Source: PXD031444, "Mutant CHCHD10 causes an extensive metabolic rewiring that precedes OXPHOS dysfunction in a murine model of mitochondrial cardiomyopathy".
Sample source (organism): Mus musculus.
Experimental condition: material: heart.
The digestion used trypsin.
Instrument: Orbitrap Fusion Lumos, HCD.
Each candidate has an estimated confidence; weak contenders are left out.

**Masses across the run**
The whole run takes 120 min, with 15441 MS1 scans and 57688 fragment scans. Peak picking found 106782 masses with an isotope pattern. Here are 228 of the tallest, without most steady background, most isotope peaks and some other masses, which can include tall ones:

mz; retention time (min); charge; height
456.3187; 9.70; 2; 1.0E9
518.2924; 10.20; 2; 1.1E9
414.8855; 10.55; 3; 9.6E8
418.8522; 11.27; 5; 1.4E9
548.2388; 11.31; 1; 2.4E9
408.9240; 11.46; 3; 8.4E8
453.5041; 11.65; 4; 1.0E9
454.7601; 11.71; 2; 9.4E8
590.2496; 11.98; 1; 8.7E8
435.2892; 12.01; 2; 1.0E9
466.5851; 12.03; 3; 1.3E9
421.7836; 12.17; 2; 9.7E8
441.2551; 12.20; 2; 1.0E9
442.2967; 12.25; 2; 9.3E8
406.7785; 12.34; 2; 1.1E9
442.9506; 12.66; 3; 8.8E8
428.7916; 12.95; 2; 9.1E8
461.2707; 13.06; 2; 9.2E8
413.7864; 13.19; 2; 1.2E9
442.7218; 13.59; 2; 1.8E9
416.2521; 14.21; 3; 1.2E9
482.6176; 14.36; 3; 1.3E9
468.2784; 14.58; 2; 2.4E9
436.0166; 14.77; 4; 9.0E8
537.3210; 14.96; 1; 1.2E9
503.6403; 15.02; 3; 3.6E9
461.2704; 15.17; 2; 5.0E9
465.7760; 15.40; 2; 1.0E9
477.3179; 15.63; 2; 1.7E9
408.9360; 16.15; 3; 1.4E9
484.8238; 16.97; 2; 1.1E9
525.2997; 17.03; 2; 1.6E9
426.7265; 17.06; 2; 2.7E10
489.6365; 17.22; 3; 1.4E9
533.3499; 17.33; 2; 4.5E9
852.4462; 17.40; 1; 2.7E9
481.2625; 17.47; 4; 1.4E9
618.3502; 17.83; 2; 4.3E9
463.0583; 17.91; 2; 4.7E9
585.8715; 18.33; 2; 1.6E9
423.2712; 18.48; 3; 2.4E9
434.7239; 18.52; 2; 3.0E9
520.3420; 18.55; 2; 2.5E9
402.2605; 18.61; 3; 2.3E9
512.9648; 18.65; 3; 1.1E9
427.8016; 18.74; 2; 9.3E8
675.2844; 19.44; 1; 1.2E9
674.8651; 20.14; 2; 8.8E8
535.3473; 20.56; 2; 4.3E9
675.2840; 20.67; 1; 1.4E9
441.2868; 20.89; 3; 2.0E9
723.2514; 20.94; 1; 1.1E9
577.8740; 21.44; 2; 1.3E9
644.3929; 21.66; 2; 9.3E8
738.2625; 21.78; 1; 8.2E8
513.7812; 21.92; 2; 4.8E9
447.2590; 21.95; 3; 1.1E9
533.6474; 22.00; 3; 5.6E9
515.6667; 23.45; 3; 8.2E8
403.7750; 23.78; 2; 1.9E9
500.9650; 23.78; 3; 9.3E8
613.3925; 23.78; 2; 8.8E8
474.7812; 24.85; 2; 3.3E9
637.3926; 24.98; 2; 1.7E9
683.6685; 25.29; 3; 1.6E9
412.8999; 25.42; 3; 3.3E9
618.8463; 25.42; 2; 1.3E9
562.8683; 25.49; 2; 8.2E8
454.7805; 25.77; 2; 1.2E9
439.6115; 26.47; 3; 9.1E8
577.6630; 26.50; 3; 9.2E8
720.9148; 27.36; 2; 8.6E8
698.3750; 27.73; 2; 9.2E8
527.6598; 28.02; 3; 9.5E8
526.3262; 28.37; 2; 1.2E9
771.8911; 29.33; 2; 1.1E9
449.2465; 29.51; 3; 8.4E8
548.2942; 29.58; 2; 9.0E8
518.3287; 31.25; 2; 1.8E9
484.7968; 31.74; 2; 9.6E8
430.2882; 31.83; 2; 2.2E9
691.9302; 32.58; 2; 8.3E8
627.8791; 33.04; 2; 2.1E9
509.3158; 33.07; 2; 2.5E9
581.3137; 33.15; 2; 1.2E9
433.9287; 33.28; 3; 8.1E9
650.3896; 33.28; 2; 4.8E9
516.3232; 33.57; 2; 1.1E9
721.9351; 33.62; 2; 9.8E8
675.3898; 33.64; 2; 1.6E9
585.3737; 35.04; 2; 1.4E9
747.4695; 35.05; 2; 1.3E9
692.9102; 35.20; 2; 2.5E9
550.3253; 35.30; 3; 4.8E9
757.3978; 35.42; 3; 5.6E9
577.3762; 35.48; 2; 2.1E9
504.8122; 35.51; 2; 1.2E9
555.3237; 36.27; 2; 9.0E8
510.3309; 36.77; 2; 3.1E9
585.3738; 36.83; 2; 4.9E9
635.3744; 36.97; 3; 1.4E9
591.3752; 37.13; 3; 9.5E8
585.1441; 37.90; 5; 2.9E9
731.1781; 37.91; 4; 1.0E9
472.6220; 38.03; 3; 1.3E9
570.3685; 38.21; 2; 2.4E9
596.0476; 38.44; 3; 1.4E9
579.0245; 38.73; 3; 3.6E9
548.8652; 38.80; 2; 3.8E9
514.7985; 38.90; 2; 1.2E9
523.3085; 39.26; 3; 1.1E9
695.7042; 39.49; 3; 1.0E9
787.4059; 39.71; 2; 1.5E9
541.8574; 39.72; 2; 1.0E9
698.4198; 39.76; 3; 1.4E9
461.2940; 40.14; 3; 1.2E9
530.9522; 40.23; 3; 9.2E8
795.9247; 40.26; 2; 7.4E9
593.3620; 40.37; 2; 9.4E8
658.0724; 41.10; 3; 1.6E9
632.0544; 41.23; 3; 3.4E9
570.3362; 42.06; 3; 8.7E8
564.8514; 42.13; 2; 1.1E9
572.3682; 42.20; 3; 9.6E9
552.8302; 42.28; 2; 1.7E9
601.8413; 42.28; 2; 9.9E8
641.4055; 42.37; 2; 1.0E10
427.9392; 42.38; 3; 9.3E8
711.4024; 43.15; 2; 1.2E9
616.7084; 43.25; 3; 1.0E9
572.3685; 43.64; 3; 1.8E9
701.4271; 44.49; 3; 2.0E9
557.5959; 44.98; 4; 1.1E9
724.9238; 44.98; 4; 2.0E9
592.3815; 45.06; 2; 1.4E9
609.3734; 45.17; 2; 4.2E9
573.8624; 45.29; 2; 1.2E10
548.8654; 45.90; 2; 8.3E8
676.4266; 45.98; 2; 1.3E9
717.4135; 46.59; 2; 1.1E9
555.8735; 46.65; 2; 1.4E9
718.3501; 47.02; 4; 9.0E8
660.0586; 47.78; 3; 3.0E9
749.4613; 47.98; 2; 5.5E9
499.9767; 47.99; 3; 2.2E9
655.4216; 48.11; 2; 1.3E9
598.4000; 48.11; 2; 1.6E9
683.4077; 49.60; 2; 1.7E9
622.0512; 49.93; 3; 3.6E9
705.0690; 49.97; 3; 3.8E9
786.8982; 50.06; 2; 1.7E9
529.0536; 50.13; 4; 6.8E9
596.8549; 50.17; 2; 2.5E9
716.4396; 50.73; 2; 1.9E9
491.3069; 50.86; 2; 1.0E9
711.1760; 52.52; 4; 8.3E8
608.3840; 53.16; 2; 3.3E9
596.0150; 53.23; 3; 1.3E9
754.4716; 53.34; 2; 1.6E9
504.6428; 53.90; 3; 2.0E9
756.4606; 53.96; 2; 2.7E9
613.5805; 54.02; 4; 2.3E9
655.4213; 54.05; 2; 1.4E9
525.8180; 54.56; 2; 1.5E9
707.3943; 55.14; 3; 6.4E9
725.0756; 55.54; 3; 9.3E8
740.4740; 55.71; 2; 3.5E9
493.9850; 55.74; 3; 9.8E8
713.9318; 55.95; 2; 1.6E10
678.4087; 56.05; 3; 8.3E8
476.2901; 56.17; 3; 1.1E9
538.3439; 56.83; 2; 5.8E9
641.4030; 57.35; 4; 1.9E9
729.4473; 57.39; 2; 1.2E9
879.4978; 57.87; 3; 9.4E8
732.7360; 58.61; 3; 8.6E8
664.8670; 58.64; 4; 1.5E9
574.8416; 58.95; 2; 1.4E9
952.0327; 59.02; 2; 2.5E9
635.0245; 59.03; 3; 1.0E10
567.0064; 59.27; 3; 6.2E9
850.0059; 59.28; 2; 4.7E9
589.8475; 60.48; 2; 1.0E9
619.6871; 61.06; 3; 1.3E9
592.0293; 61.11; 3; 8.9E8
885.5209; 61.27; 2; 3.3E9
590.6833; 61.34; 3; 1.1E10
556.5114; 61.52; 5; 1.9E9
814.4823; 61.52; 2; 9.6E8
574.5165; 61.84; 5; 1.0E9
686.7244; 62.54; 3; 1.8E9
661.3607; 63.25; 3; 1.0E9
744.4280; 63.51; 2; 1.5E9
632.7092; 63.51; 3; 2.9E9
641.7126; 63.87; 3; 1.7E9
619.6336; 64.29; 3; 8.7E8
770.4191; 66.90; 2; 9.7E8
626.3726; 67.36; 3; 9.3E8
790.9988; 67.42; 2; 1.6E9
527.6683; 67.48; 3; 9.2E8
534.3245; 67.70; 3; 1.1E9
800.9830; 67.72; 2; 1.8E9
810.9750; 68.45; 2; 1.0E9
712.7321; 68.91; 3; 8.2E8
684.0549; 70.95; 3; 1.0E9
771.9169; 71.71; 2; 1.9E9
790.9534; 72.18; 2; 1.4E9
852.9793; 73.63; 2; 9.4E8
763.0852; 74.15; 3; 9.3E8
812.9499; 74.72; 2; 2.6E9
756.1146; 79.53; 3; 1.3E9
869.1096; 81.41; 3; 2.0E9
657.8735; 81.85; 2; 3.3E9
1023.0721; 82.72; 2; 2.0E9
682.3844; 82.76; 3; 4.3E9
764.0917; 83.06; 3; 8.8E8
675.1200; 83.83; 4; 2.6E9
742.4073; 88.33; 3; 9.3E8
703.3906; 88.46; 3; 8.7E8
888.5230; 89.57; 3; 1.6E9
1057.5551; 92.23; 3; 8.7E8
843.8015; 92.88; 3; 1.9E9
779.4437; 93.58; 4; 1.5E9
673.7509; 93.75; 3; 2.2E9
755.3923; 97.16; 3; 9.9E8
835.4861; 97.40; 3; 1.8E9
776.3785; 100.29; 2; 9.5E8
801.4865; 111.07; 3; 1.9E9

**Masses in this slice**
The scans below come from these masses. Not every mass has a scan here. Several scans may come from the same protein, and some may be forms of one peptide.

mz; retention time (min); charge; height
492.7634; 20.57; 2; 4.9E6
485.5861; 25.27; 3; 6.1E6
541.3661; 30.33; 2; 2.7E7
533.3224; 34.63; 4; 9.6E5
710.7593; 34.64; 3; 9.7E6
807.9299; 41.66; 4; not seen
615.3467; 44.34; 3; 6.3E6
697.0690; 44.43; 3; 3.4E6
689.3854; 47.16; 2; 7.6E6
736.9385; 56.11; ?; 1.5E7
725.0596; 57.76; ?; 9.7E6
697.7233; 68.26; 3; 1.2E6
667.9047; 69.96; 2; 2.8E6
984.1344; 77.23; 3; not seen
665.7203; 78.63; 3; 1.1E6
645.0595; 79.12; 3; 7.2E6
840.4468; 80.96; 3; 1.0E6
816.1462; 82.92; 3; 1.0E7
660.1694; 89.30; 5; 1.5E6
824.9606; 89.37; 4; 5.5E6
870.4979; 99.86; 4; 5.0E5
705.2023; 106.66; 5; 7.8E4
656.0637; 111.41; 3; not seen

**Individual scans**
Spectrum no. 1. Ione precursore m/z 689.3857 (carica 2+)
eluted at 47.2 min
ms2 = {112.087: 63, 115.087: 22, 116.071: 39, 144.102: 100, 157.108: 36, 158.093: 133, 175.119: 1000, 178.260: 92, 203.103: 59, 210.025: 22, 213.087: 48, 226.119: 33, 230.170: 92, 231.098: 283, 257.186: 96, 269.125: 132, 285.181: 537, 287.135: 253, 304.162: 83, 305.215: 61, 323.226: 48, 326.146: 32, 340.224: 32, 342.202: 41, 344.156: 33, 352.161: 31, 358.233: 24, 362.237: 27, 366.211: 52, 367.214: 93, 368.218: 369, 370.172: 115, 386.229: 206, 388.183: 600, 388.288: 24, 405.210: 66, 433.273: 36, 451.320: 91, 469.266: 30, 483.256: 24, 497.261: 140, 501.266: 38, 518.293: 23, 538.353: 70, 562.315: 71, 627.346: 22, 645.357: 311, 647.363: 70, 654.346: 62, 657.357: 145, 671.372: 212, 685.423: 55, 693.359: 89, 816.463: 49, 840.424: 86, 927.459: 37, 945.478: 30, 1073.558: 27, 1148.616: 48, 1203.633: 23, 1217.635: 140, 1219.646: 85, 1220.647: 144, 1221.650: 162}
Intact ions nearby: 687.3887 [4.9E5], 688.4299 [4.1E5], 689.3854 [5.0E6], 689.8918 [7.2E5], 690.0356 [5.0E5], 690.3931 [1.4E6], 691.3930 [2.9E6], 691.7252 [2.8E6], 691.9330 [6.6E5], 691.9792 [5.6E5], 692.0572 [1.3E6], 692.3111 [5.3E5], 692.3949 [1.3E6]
Likeliest peptide: [+304.2071]-GAEMFSK[+304.2071] 90%
Fragment ions: {"whole tag": 305.22, "b1": 362.24, "b2": 433.27, "y1": 451.32, "y2": 538.35, "b3": 562.32, "y3": 685.42, "b4": 693.36, "y4": 816.46, "b5": 840.42, "b6": 927.46}

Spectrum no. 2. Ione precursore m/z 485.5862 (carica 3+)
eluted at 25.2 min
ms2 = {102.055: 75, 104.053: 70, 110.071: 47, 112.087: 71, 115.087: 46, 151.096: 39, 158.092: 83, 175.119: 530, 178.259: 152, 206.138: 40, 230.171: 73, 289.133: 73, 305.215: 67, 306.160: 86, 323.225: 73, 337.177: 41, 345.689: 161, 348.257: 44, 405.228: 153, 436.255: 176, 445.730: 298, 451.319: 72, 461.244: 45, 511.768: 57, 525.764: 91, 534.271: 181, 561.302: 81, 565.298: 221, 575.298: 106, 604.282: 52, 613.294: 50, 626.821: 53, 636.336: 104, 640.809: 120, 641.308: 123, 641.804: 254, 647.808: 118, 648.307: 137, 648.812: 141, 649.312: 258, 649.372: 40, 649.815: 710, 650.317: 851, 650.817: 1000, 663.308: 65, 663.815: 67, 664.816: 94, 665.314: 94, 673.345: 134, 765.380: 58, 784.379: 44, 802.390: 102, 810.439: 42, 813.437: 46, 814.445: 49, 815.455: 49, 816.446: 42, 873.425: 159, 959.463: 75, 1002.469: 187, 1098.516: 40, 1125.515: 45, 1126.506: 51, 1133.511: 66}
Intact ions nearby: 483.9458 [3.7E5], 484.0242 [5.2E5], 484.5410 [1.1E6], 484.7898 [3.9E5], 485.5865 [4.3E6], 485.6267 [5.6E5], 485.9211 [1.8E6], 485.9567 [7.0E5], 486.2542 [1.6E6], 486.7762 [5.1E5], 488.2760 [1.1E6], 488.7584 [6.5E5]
Likeliest peptide: [+304.2071]-MEAEREVMR 99%
Fragment ions: {"imm. E": 102.06, "imm. M": 104.05, "imm. R-NH3": 112.09, "y1-NH3": 158.09, "y1": 175.12, "y2-NH3": 289.13, "whole tag": 305.22, "y2": 306.16, "y5-NH3²⁺": 337.18, "y5²⁺": 345.69, "y3": 405.23, "b1": 436.26, "y7²⁺": 445.73, "b5²⁺": 461.24, "b6²⁺": 525.76, "y4": 534.27, "b2": 565.30, "b7²⁺": 575.30, "b3": 636.34, "y5-NH3": 673.35, "b4": 765.38, "y6-NH3": 802.39, "y7-NH3": 873.43, "y8-NH3": 1002.47}

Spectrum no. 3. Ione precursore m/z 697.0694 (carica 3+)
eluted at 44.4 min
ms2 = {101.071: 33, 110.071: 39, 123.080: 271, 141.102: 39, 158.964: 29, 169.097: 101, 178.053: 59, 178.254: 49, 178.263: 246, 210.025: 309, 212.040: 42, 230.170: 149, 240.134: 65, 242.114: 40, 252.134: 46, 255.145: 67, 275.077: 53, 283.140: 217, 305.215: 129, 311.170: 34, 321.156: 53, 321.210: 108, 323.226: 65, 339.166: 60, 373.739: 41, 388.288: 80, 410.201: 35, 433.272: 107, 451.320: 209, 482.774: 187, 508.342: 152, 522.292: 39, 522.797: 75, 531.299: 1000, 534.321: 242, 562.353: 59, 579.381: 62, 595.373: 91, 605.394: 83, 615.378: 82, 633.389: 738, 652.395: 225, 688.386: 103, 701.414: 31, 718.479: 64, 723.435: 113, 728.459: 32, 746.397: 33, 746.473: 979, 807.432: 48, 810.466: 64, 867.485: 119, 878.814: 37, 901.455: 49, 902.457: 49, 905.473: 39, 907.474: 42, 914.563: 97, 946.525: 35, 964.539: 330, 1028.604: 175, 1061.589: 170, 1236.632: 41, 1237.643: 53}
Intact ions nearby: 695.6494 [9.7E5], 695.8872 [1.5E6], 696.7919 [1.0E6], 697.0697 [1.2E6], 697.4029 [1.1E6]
Likeliest peptide: [+304.2071]-GATVLPANPPGSAGSGK[+304.2071] 99%
Fragment ions: {"int PA-CO": 141.10, "int PA": 169.10, "int PGS": 242.11, "int PPG": 252.13, "int PAN": 283.14, "whole tag": 305.22, "int PPGS": 339.17, "int PPGSA": 410.20, "b2": 433.27, "y1": 451.32, "y8²⁺": 482.77, "y2": 508.34, "y9-H2O²⁺": 522.29, "y9²⁺": 531.30, "b3": 534.32, "y3": 595.37, "a4": 605.39, "b4-H2O": 615.38, "b4": 633.39, "y4": 652.40, "a5": 718.48, "y5": 723.44, "b5-H2O": 728.46, "b5": 746.47, "y6": 810.47, "y7": 867.49, "b7": 914.56, "y8-H2O": 946.53, "y8": 964.54, "b8": 1028.60, "y9": 1061.59}

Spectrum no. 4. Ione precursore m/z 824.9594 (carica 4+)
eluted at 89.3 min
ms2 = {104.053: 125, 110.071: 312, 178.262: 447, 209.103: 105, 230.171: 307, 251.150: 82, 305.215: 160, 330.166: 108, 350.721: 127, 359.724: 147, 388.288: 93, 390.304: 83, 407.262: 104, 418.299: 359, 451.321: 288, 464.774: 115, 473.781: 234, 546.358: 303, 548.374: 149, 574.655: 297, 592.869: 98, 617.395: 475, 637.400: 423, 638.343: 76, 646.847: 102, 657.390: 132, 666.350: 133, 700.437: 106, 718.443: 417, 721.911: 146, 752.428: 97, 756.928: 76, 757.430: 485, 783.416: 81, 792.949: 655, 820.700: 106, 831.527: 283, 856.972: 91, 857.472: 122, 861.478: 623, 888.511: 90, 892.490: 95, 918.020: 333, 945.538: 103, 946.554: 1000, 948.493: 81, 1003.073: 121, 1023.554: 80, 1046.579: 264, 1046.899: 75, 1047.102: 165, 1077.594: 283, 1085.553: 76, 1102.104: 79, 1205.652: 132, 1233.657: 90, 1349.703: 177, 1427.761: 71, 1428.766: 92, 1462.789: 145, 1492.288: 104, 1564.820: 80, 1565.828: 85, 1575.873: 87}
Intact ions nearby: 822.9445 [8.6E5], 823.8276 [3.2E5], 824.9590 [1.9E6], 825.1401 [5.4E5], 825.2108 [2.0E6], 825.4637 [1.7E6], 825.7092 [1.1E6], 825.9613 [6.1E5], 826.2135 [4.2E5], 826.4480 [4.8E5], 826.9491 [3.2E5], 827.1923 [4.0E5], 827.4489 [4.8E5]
Likeliest peptide: [+304.2071]-LQATLDMQSGIIHAAEEK[+304.2071]DWK[+304.2071] 99%
Fragment ions: {"imm. M": 104.05, "imm. H": 110.07, "int HA": 209.10, "int IH": 251.15, "whole tag": 305.22, "int TLD": 330.17, "a1": 390.30, "b1": 418.30, "y1": 451.32, "b2": 546.36, "y9³⁺": 574.66, "y4²⁺": 592.87, "b3": 617.40, "y2": 637.40, "y5²⁺": 657.39, "b4-H2O": 700.44, "b4": 718.44, "y6²⁺": 721.91, "y3": 752.43, "y7²⁺": 757.43, "y8²⁺": 792.95, "parent-NH3⁴⁺": 820.70, "b5": 831.53, "b13²⁺": 856.97, "b13²⁺ 13C": 857.47, "y9²⁺": 861.48, "b14²⁺": 892.49, "y10²⁺": 918.02, "b6": 946.55, "y12²⁺": 1003.07, "b7": 1077.59, "y14-NH3²⁺": 1102.10, "b8": 1205.65, "y16²⁺": 1233.66, "b10": 1349.70, "b11": 1462.79, "b12": 1575.87}

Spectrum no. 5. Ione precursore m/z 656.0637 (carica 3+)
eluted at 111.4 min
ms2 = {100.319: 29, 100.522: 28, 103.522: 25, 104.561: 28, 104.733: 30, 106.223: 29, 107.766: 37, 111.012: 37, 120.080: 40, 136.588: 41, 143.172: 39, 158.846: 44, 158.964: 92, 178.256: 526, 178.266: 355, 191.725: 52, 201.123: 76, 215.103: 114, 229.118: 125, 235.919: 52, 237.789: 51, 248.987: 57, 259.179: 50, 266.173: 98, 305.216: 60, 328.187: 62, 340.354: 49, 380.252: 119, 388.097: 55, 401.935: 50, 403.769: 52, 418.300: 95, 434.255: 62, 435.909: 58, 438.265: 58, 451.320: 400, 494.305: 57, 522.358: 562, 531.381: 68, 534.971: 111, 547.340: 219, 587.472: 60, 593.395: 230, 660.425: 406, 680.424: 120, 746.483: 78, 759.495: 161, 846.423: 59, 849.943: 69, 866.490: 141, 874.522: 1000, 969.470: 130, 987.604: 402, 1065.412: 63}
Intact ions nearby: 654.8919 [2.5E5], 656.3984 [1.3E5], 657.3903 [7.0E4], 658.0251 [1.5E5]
Likeliest peptide: [+304.2071]-ELLVDLIDASAAK[+304.2071] 99%
Fragment ions: {"int DL-CO": 201.12, "int VD": 215.10, "int DL": 229.12, "whole tag": 305.22, "int LVD": 328.19, "b1": 434.26, "y1": 451.32, "y2": 522.36, "b2": 547.34, "y3": 593.40, "b3": 660.43, "y4": 680.42, "b4": 759.50, "y6": 866.49, "b5": 874.52, "b6": 987.60}

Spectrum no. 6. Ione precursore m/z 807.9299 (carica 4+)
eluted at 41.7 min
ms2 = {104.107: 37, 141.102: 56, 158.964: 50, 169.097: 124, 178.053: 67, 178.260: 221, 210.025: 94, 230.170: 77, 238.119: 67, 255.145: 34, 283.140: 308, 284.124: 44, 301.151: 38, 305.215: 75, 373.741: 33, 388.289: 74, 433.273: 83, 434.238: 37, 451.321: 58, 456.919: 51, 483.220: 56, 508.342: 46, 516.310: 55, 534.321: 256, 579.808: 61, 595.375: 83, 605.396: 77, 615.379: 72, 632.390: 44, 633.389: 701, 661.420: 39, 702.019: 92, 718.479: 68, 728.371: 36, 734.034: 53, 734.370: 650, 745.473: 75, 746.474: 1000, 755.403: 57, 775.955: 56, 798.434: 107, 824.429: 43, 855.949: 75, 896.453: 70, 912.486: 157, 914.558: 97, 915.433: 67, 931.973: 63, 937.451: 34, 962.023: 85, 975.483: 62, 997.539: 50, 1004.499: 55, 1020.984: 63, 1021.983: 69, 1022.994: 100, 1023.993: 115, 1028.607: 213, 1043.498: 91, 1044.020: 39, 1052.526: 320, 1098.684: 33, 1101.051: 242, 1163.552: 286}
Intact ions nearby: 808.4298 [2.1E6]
Against scan 3, the neutral mass is about 1139.50 Da heavier. Recurring here: that scan's b3, b4, b5, b7, b8, y1, y2 and y3. Moved by the same mass, divided by the ion's charge: that scan's y8²⁺ to 1052.53 (y15²⁺ here), y9²⁺ to 1101.05 (y16²⁺ here).
Likeliest peptide: [+304.2071]-GATVLPANPPGSAGSGK[+304.2071]DQC[+57.0215]C[+57.0215]SGK[+304.2071] 99%
Fragment ions: {"int PA-CO": 141.10, "int PA": 169.10, "int PAN": 283.14, "whole tag": 305.22, "b2": 433.27, "y1": 451.32, "y2": 508.34, "b3-H2O": 516.31, "b3": 534.32, "y3": 595.38, "a4": 605.40, "b4-H2O": 615.38, "b4": 633.39, "y15³⁺": 702.02, "a5": 718.48, "y16³⁺": 734.37, "b5": 746.47, "y4": 755.40, "y9²⁺": 824.43, "y11²⁺": 896.45, "b7": 914.56, "y5": 915.43, "y12²⁺": 931.97, "y13²⁺": 975.48, "b8": 1028.61, "y6": 1043.50, "y15-NH3²⁺": 1044.02, "y15²⁺": 1052.53, "y16²⁺": 1101.05}

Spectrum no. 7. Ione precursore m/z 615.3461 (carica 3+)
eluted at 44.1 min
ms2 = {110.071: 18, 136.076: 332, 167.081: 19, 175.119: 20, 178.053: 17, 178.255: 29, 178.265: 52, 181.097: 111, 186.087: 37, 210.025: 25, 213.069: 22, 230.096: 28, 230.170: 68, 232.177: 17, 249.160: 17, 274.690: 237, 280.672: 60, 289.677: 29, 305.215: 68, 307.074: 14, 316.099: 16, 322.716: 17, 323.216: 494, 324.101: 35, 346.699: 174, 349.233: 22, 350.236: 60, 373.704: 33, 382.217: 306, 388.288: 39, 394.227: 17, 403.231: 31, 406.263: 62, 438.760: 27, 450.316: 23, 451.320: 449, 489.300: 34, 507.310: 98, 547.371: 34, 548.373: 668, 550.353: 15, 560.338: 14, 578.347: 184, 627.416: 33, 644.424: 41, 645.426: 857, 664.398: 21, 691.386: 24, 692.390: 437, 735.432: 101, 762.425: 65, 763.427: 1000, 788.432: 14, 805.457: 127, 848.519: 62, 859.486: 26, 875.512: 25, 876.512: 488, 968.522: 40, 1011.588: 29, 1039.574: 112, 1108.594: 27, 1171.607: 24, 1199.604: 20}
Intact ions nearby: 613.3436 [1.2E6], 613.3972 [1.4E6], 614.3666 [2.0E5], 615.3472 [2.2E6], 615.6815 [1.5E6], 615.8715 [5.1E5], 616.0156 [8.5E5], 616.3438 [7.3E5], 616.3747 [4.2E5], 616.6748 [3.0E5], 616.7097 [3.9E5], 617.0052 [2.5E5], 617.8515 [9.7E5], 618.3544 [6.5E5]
Likeliest peptide: [+304.2071]-TTANAIYC[+57.0215]PPK[+304.2071] 99%
Fragment ions: {"imm. Y": 136.08, "int AN": 186.09, "y2²⁺": 274.69, "whole tag": 305.22, "y3²⁺": 323.22, "int YC[+57.0215]": 324.10, "y4²⁺": 403.23, "b1": 406.26, "y1": 451.32, "b2-H2O": 489.30, "b2": 507.31, "y2": 548.37, "a3": 550.35, "b3-H2O": 560.34, "b3": 578.35, "y3-H2O": 627.42, "y3": 645.43, "a4": 664.40, "b4": 692.39, "a5": 735.43, "b5": 763.43, "y4-NH3": 788.43, "y4": 805.46, "a6": 848.52, "b6-NH3": 859.49, "b6": 876.51, "y5": 968.52, "b7": 1039.57, "a8": 1171.61, "b8": 1199.60}

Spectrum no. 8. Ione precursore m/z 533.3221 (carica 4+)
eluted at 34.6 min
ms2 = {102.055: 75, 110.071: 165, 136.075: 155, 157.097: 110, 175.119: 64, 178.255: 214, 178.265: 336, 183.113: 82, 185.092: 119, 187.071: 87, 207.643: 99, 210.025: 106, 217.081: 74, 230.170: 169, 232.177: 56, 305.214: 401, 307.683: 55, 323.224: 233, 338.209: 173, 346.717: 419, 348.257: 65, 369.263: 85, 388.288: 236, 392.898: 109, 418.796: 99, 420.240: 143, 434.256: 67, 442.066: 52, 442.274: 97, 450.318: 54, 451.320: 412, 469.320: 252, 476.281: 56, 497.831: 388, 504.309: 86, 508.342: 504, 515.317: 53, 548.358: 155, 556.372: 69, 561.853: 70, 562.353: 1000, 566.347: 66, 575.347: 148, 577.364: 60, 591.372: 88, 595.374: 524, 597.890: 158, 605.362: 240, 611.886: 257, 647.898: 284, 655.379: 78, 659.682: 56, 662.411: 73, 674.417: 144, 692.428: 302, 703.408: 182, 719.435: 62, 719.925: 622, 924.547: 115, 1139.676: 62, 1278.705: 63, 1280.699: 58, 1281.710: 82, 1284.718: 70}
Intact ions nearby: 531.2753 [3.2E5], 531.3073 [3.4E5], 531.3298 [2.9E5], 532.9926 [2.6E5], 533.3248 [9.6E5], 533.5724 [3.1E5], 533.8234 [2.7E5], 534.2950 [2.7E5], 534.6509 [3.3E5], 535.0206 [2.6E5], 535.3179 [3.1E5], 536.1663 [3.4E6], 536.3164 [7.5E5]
Likeliest peptide: [+304.2071]-K[+304.2071]VTGEVTDPSGK[+304.2071] 99%
Fragment ions: {"imm. E": 102.06, "int PS-CO": 157.10, "int PS": 185.09, "int GE": 187.07, "int TD": 217.08, "whole tag": 305.21, "y4²⁺": 346.72, "b1²⁺": 369.26, "b2²⁺": 418.80, "y1": 451.32, "b3²⁺": 469.32, "b4²⁺": 497.83, "y2": 508.34, "b5²⁺": 562.35, "y3-H2O": 577.36, "y3": 595.37, "b6²⁺": 611.89, "b7²⁺": 662.41, "y4-H2O": 674.42, "y4": 692.43, "b8²⁺": 719.93}

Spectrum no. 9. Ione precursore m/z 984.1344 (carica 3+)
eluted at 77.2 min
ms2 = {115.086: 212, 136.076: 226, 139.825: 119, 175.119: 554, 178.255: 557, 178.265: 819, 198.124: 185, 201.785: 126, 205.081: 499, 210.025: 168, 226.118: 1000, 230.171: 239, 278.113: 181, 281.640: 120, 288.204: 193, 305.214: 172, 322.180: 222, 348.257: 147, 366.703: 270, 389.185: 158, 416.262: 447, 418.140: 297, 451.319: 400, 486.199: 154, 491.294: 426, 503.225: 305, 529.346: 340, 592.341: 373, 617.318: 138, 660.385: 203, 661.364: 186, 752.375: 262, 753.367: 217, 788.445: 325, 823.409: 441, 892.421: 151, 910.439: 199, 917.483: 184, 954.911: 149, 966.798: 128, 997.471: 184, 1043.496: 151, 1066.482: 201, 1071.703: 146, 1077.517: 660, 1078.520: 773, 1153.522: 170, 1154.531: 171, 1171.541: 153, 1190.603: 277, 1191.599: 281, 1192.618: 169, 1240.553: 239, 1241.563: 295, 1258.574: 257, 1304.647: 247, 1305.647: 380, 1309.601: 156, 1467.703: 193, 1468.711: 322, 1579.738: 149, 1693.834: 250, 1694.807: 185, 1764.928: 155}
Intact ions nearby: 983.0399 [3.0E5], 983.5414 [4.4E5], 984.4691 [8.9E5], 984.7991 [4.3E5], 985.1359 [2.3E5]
Likeliest peptide: [+304.2071]-WTC[+57.0215]ASSSSSPQYNIC[+57.0215]EQMIQIR 99%
Fragment ions: {"imm. Y": 136.08, "y1": 175.12, "int PQ-CO": 198.12, "int PQ": 226.12, "int YN": 278.11, "y2": 288.20, "whole tag": 305.21, "y5-NH3²⁺": 322.18, "int PQY": 389.19, "y3": 416.26, "int C[+57.0215]EQ": 418.14, "b1": 491.29, "int PQYN": 503.23, "y4": 529.35, "b2": 592.34, "y5": 660.39, "b3": 752.38, "y6": 788.45, "b4": 823.41, "b5": 910.44, "y7": 917.48, "b6": 997.47, "y8": 1077.52, "y8 13C": 1078.52, "b8-H2O": 1153.52, "b8-H2O 13C": 1154.53, "b8": 1171.54, "y9": 1190.60, "y9 13C": 1191.60, "b9-H2O": 1240.55, "b9-H2O 13C": 1241.56, "b9": 1258.57, "y10": 1304.65, "y10 13C": 1305.65, "y11": 1467.70, "y11 13C": 1468.71}

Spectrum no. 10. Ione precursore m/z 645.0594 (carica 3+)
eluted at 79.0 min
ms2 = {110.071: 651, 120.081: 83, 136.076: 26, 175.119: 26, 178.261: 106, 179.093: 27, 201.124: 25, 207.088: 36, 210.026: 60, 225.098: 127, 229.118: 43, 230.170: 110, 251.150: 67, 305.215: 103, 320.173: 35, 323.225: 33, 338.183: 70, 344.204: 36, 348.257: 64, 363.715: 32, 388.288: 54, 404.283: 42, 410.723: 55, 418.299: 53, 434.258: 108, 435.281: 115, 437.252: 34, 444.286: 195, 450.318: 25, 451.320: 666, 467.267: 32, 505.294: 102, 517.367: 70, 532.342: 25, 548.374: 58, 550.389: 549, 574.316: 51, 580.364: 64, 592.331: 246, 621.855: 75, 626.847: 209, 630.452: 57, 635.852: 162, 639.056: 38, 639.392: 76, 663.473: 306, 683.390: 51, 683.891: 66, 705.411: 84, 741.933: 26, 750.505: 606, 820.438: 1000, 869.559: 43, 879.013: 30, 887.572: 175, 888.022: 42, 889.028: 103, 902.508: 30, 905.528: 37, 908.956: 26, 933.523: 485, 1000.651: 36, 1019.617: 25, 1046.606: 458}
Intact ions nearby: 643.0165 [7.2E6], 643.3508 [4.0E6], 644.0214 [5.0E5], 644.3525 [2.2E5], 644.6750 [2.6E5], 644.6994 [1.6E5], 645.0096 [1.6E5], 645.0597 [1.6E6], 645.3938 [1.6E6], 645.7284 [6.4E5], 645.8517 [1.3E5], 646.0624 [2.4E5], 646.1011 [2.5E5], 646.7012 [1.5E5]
Likeliest peptide: [+304.2071]-EASIDILHSIVK[+304.2071] 99%
Fragment ions: {"imm. H": 110.07, "int SI": 201.12, "int HS-H2O": 207.09, "int HS": 225.10, "int ID": 229.12, "int LH": 251.15, "whole tag": 305.22, "int LHS-H2O": 320.17, "int LHS": 338.18, "b1": 434.26, "y5-H2O²⁺": 435.28, "int HSIV": 437.25, "y5²⁺": 444.29, "y1": 451.32, "b2": 505.29, "y2": 550.39, "b3-H2O": 574.32, "b3": 592.33, "b9-H2O²⁺": 626.85, "b9²⁺": 635.85, "parent-H2O³⁺": 639.06, "parent-H2O³⁺ 13C": 639.39, "y3": 663.47, "b10-H2O²⁺": 683.39, "b10-H2O²⁺ 13C": 683.89, "b4": 705.41, "b11²⁺": 741.93, "y4": 750.51, "b5": 820.44, "y5-H2O": 869.56, "y5": 887.57, "a6": 905.53, "b6": 933.52, "y6": 1000.65, "b7": 1046.61}

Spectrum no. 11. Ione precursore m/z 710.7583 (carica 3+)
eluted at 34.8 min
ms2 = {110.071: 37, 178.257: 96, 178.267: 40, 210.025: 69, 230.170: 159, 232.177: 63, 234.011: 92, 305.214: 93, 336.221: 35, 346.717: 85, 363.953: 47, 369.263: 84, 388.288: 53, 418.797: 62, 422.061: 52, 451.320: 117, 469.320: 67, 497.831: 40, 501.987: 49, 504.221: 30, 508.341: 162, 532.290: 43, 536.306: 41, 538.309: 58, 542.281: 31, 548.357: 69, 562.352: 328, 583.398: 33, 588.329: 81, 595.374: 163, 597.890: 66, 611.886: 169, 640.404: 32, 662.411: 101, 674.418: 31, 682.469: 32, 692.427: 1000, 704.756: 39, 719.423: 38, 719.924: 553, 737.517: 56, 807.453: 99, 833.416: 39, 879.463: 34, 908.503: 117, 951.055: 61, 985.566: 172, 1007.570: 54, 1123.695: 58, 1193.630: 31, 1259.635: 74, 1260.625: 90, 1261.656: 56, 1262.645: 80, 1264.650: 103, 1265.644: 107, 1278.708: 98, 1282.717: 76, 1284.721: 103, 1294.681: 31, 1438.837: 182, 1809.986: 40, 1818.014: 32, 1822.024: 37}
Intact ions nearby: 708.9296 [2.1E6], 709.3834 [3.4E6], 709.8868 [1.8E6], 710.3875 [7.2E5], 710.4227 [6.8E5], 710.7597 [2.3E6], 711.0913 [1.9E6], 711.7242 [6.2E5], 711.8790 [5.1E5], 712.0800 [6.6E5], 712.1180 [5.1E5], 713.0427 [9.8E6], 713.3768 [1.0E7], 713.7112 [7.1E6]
The same neutral mass as scan 8, at another charge and at about the same time. The peaks in common include scan 8's b6²⁺, b7²⁺, b8²⁺, y1, y2, y3, y4 and y4²⁺.
Likeliest peptide: [+304.2071]-K[+304.2071]VTGEVTDPSGK[+304.2071] 99%
Fragment ions: {"whole tag": 305.21, "y4²⁺": 346.72, "b1²⁺": 369.26, "b2²⁺": 418.80, "y1": 451.32, "b3²⁺": 469.32, "b4²⁺": 497.83, "y2": 508.34, "b5²⁺": 562.35, "y3": 595.37, "b6²⁺": 611.89, "b7²⁺": 662.41, "y4-H2O": 674.42, "y4": 692.43, "parent-H2O³⁺": 704.76, "b8²⁺": 719.92, "b1": 737.52, "y5": 807.45, "y6": 908.50, "y7": 1007.57, "b5": 1123.70, "y9": 1193.63, "y10": 1294.68, "b8": 1438.84}

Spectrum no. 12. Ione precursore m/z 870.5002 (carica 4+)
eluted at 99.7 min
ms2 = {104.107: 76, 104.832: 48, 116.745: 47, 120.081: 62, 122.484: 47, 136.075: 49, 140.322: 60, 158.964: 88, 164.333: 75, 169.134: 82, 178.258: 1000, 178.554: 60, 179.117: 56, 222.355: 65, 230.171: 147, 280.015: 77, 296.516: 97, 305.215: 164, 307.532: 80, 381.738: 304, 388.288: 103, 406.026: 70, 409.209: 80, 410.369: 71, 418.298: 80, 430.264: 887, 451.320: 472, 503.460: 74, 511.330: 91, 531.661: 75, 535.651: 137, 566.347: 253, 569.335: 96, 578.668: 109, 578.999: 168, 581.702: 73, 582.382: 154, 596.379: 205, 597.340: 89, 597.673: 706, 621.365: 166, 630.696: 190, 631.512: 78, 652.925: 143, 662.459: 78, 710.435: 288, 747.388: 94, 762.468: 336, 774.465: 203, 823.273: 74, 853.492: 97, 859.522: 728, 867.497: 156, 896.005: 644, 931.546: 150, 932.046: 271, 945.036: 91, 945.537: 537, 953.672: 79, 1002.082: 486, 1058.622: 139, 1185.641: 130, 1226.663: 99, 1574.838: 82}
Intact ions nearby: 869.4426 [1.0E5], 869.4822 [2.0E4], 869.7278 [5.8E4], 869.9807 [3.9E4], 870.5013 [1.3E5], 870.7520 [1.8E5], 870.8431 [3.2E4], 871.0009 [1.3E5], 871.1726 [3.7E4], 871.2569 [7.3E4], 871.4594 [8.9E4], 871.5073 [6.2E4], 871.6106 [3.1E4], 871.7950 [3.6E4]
Likeliest peptide: [+304.2071]-K[+304.2071]FHGILDQGEGVLIIFDEPPVDK[+304.2071] 99%
Fragment ions: {"imm. F": 120.08, "whole tag": 305.22, "y4²⁺": 381.74, "int PPVD": 409.21, "y5²⁺": 430.26, "y1": 451.32, "b3²⁺": 511.33, "b9³⁺": 535.65, "y2": 566.35, "b10³⁺": 578.67, "b10³⁺ 13C": 579.00, "b5²⁺": 596.38, "b11³⁺": 597.67, "b12³⁺": 630.70, "b6²⁺": 652.93, "b7²⁺": 710.44, "y4": 762.47, "b8²⁺": 774.47, "y5": 859.52, "b10²⁺": 867.50, "b11²⁺": 896.01, "b12²⁺": 945.54, "b13²⁺": 1002.08, "b14²⁺": 1058.62}

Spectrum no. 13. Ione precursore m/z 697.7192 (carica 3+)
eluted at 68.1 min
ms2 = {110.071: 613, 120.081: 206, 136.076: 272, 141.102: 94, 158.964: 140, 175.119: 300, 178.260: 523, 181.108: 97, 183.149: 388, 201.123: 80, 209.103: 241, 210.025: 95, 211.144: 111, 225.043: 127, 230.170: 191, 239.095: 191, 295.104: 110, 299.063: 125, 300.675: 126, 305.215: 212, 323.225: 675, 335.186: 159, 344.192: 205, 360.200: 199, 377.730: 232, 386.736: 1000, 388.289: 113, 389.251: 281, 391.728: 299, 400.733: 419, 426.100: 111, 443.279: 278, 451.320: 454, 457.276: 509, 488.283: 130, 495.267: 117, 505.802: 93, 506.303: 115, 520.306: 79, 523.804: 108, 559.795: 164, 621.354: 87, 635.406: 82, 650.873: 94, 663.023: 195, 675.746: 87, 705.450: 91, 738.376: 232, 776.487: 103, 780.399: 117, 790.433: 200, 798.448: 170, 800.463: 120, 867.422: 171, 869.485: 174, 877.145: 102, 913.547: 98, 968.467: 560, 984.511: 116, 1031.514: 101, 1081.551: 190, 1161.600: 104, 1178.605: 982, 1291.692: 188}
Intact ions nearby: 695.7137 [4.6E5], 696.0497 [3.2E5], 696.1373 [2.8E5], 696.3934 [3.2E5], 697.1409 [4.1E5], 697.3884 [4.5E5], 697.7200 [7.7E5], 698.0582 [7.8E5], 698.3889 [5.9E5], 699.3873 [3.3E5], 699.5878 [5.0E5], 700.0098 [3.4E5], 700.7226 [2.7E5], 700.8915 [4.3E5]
Likeliest peptide: [+304.2071]-HASSILPITEFSDITR 99%
Fragment ions: {"imm. H": 110.07, "imm. F": 120.08, "y1": 175.12, "int LP-CO": 183.15, "int SI": 201.12, "int LP": 211.14, "b3²⁺": 300.68, "whole tag": 305.22, "b4-H2O²⁺": 335.19, "b4²⁺": 344.19, "y3": 389.25, "b5-H2O²⁺": 391.73, "b5²⁺": 400.73, "b6²⁺": 457.28, "b7²⁺": 505.80, "b7²⁺ 13C": 506.30, "y6": 738.38, "b5": 800.46, "y7": 867.42, "b6": 913.55, "y8": 968.47, "y9": 1081.55, "y10": 1178.61, "y11": 1291.69}

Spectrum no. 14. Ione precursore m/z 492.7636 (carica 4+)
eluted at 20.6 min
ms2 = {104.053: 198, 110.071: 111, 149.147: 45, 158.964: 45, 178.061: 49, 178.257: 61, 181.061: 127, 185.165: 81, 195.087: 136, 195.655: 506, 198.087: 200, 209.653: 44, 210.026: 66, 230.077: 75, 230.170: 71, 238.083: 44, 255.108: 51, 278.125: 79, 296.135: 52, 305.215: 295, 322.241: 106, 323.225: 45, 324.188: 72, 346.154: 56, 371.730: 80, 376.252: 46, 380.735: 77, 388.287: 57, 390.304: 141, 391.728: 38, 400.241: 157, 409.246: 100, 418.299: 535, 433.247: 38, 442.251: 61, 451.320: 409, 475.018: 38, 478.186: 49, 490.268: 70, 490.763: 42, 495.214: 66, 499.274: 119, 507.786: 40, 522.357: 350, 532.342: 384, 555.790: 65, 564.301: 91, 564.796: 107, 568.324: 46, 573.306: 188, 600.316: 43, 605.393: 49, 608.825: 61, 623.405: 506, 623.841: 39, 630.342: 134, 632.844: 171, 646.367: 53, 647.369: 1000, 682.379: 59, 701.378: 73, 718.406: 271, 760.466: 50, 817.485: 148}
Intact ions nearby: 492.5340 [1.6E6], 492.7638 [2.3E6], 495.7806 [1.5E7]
Likeliest peptide: unidentified

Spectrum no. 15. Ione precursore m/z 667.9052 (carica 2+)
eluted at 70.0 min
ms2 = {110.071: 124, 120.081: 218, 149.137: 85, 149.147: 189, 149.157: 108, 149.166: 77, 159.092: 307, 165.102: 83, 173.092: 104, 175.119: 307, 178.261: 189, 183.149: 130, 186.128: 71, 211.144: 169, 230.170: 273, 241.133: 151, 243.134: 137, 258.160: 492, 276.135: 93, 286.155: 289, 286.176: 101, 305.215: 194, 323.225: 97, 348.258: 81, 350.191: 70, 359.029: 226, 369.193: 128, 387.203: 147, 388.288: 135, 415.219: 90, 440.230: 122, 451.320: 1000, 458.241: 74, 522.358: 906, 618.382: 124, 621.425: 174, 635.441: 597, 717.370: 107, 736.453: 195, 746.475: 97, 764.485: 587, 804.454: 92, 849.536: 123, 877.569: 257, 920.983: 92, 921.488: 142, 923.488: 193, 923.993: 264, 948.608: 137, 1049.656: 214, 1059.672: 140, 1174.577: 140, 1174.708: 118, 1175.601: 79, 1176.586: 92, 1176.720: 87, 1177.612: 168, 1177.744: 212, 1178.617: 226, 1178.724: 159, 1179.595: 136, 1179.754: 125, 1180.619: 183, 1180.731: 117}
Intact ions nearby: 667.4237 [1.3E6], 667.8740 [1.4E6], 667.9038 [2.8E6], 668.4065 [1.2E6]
Likeliest peptide: WVTALELAK[+304.2071] 98%
Fragment ions: {"imm. W": 159.09, "int TA": 173.09, "int LE": 243.13, "a2": 258.16, "b2": 286.16, "int TAL": 286.18, "whole tag": 305.22, "b3-H2O": 369.19, "b3": 387.20, "int TALE": 415.22, "b4-H2O": 440.23, "y1": 451.32, "b4": 458.24, "y2": 522.36, "y3": 635.44, "y4-H2O": 746.48, "y4": 764.49, "y5": 877.57, "y6": 948.61, "y7": 1049.66}

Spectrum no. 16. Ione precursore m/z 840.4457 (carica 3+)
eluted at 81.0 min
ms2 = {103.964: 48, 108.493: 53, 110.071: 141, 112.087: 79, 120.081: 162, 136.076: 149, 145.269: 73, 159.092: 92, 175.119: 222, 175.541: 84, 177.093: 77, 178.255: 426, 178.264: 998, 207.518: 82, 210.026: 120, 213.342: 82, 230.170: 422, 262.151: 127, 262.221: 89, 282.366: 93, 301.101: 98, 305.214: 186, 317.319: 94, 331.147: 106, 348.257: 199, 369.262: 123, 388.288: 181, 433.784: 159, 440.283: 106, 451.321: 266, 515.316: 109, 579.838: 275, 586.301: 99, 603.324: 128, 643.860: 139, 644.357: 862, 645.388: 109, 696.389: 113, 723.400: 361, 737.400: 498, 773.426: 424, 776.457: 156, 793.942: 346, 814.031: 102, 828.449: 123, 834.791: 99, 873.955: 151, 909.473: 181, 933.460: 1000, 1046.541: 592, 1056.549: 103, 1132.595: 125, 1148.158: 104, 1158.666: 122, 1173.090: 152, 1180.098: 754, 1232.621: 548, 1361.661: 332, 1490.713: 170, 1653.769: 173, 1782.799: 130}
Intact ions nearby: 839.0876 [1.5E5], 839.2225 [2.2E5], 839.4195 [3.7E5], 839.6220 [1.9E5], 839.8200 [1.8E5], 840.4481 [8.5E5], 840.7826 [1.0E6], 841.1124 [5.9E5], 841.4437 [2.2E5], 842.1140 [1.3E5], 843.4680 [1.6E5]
Likeliest peptide: [+304.2071]-K[+304.2071]EYEEWIC[+57.0215]AVNNISR 99%
Fragment ions: {"imm. R-NH3": 112.09, "imm. Y": 136.08, "imm. W": 159.09, "y1": 175.12, "y2": 262.15, "whole tag": 305.21, "b1²⁺": 369.26, "b2²⁺": 433.78, "b3²⁺": 515.32, "b4²⁺": 579.84, "y5-NH3": 586.30, "y5": 603.32, "b5²⁺": 644.36, "b6²⁺": 737.40, "y7": 773.43, "b7²⁺": 793.94, "b8²⁺": 873.96, "b9²⁺": 909.47, "y8": 933.46, "y9": 1046.54, "b4": 1158.67, "y10": 1232.62, "y11": 1361.66, "y12": 1490.71, "y13": 1653.77, "y14": 1782.80}

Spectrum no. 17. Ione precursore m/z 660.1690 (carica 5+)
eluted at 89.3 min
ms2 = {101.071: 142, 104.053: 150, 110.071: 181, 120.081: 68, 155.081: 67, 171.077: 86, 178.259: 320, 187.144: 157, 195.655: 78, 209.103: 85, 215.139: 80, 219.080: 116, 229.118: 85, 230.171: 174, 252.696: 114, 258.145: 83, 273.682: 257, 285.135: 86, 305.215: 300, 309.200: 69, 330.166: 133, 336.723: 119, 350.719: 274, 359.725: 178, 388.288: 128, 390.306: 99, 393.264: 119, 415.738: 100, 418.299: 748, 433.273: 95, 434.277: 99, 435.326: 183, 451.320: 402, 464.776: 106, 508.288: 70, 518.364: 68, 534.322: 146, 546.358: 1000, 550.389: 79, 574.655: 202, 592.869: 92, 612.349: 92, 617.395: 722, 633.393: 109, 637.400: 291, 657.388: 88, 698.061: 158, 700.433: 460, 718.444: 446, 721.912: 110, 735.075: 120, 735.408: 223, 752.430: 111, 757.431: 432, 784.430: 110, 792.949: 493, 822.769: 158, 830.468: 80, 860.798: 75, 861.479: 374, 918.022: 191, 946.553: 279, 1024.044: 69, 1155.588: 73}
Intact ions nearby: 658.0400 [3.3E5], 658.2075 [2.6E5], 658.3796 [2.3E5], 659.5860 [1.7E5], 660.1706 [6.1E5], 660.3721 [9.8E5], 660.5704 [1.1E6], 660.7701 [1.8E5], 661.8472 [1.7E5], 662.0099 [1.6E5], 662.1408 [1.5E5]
Same neutral mass as scan 4, at another charge and at about the same time. The peaks in common include that scan's y4²⁺, y5²⁺, y6²⁺, y7²⁺, y8²⁺, y9²⁺, y9³⁺ and y10²⁺.
Likeliest peptide: [+304.2071]-LQATLDMQSGIIHAAEEK[+304.2071]DWK[+304.2071] 99%
Fragment ions: {"imm. Q": 101.07, "imm. M": 104.05, "imm. H": 110.07, "int TL-CO": 187.14, "int HA": 209.10, "int TL": 215.14, "int LD": 229.12, "int SGI": 258.15, "whole tag": 305.22, "int TLD": 330.17, "a1": 390.31, "b1": 418.30, "y1": 451.32, "a2": 518.36, "b2": 546.36, "y9³⁺": 574.66, "y4²⁺": 592.87, "y10³⁺": 612.35, "b3": 617.40, "y2": 637.40, "y5²⁺": 657.39, "y13³⁺": 698.06, "b4-H2O": 700.43, "b4": 718.44, "y6²⁺": 721.91, "y3-NH3": 735.41, "y3": 752.43, "y7²⁺": 757.43, "y15³⁺": 784.43, "y8²⁺": 792.95, "y16³⁺": 822.77, "y9²⁺": 861.48, "y10²⁺": 918.02, "b6": 946.55}

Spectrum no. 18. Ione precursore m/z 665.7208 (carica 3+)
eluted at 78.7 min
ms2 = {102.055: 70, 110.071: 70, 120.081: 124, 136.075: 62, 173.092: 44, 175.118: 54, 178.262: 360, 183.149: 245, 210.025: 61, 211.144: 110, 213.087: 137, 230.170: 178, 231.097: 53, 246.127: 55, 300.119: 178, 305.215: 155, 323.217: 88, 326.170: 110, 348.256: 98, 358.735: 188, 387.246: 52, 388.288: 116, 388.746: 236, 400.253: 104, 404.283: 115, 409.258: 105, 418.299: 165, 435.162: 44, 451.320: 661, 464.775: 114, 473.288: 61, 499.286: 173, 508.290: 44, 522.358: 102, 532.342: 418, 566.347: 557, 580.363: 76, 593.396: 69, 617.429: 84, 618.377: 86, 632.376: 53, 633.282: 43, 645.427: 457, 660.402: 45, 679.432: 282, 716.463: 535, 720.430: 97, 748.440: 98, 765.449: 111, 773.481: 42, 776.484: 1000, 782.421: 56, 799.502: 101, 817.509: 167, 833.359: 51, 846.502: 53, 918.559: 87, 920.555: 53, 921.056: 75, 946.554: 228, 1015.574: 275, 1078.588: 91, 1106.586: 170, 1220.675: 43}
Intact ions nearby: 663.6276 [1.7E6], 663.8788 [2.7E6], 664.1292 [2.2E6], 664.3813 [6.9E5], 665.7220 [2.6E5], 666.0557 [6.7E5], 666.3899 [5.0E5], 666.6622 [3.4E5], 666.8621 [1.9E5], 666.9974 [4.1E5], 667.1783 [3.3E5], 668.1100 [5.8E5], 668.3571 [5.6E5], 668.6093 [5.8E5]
Likeliest peptide: [+304.2071]-LNIATEC[+57.0215]LPLDK[+304.2071] 99%
Fragment ions: {"imm. E": 102.06, "int AT": 173.09, "int LP-CO": 183.15, "int LP": 211.14, "int TE-H2O": 213.09, "int TE": 231.10, "whole tag": 305.22, "int PLD": 326.17, "y4²⁺": 388.75, "b1": 418.30, "y1": 451.32, "b2": 532.34, "y2": 566.35, "a3": 617.43, "b3": 645.43, "y3": 679.43, "b4": 716.46, "y4": 776.48, "b5-H2O": 799.50, "b5": 817.51, "a6": 918.56, "b6": 946.55, "a7": 1078.59, "b7": 1106.59}

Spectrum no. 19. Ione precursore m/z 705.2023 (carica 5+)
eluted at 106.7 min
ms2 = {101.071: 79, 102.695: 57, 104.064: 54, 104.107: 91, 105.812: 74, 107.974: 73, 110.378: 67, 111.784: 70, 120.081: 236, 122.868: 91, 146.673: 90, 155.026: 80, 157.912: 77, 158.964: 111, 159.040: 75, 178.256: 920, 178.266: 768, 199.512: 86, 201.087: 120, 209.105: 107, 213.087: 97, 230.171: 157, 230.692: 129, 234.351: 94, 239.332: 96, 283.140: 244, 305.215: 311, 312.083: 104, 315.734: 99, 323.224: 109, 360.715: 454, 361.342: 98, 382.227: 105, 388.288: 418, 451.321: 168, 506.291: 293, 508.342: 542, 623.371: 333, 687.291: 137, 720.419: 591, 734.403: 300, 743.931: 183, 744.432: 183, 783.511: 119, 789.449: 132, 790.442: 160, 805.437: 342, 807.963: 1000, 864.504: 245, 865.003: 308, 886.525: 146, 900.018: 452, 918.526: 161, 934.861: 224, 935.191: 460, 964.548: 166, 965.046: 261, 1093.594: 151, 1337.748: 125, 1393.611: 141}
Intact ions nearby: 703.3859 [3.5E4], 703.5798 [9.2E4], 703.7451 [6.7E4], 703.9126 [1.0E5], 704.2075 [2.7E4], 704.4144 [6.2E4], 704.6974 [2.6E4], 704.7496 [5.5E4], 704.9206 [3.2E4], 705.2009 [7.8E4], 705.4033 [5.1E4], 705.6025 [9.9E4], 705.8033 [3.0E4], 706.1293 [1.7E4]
Likeliest peptide: [+304.2071]-SNIDALLGRLEQIAEEQK[+304.2071]ANPDGK[+304.2071] 99%
Fragment ions: {"imm. Q": 101.07, "int AE": 201.09, "int PD": 213.09, "int ANP": 283.14, "whole tag": 305.22, "y4²⁺": 360.72, "y1": 451.32, "b2": 506.29, "y2": 508.34, "y3": 623.37, "y4": 720.42, "b4": 734.40, "b11²⁺": 743.93, "b11²⁺ 13C": 744.43, "y9-NH3²⁺": 789.45, "b5": 805.44, "b12²⁺": 807.96, "b13²⁺": 864.50, "b13²⁺ 13C": 865.00, "b14²⁺": 900.02, "b6": 918.53, "b20³⁺": 934.86, "b20³⁺ 13C": 935.19, "b15²⁺": 964.55, "b15²⁺ 13C": 965.05}

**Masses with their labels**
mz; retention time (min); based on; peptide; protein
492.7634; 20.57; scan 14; not assigned; -
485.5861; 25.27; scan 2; [+304.2071]-MEAEREVMR; Cplx1
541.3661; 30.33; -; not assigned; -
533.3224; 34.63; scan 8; [+304.2071]-K[+304.2071]VTGEVTDPSGK[+304.2071]; Osbp
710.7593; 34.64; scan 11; [+304.2071]-K[+304.2071]VTGEVTDPSGK[+304.2071]; Osbp
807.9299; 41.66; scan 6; [+304.2071]-GATVLPANPPGSAGSGK[+304.2071]DQC[+57.0215]C[+57.0215]SGK[+304.2071]; Osbp
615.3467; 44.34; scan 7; [+304.2071]-TTANAIYC[+57.0215]PPK[+304.2071]; Psmd11
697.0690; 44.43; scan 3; [+304.2071]-GATVLPANPPGSAGSGK[+304.2071]; Osbp
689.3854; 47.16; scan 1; [+304.2071]-GAEMFSK[+304.2071]; Appl2
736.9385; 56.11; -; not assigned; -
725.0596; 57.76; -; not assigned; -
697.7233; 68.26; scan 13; [+304.2071]-HASSILPITEFSDITR; Tmpo
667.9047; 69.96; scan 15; WVTALELAK[+304.2071]; Osbp
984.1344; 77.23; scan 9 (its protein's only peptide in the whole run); [+304.2071]-WTC[+57.0215]ASSSSSPQYNIC[+57.0215]EQMIQIR; Cyfip1 (rests on one peptide)
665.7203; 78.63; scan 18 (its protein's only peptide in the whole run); [+304.2071]-LNIATEC[+57.0215]LPLDK[+304.2071]; Trmt10c (rests on one peptide)
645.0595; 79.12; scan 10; [+304.2071]-EASIDILHSIVK[+304.2071]; Psmd11
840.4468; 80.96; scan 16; [+304.2071]-K[+304.2071]EYEEWIC[+57.0215]AVNNISR; Appl2
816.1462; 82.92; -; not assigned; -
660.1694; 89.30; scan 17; [+304.2071]-LQATLDMQSGIIHAAEEK[+304.2071]DWK[+304.2071]; Psmd11
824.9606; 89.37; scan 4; [+304.2071]-LQATLDMQSGIIHAAEEK[+304.2071]DWK[+304.2071]; Psmd11
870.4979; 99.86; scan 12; [+304.2071]-K[+304.2071]FHGILDQGEGVLIIFDEPPVDK[+304.2071]; Psmd11
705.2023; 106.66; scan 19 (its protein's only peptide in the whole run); [+304.2071]-SNIDALLGRLEQIAEEQK[+304.2071]ANPDGK[+304.2071]; Raly (rests on one peptide)
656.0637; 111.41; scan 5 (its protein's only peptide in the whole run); [+304.2071]-ELLVDLIDASAAK[+304.2071]; Plxnd1 (rests on one peptide)

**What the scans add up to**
- Scans 1 and 16: 2 peptides of DCC-interacting protein 13-beta (Appl2, Q8K3G9). These scans cover residues 214-220 and 361-375 of its 662 residues.
- Scans 3, 6, 8, 11 and 15: 4 peptides of Oxysterol-binding protein 1 (Osbp, Q3B7Z2). These scans cover residues 170-178, 322-345 and 624-635 of its 805 residues.
- Scans 4, 7, 10, 12 and 17: 4 peptides of 26S proteasome non-ATPase regulatory subunit 11 (Psmd11, Q8BG32). These scans cover residues 21-32, 195-226 and 373-395 of its 422 residues.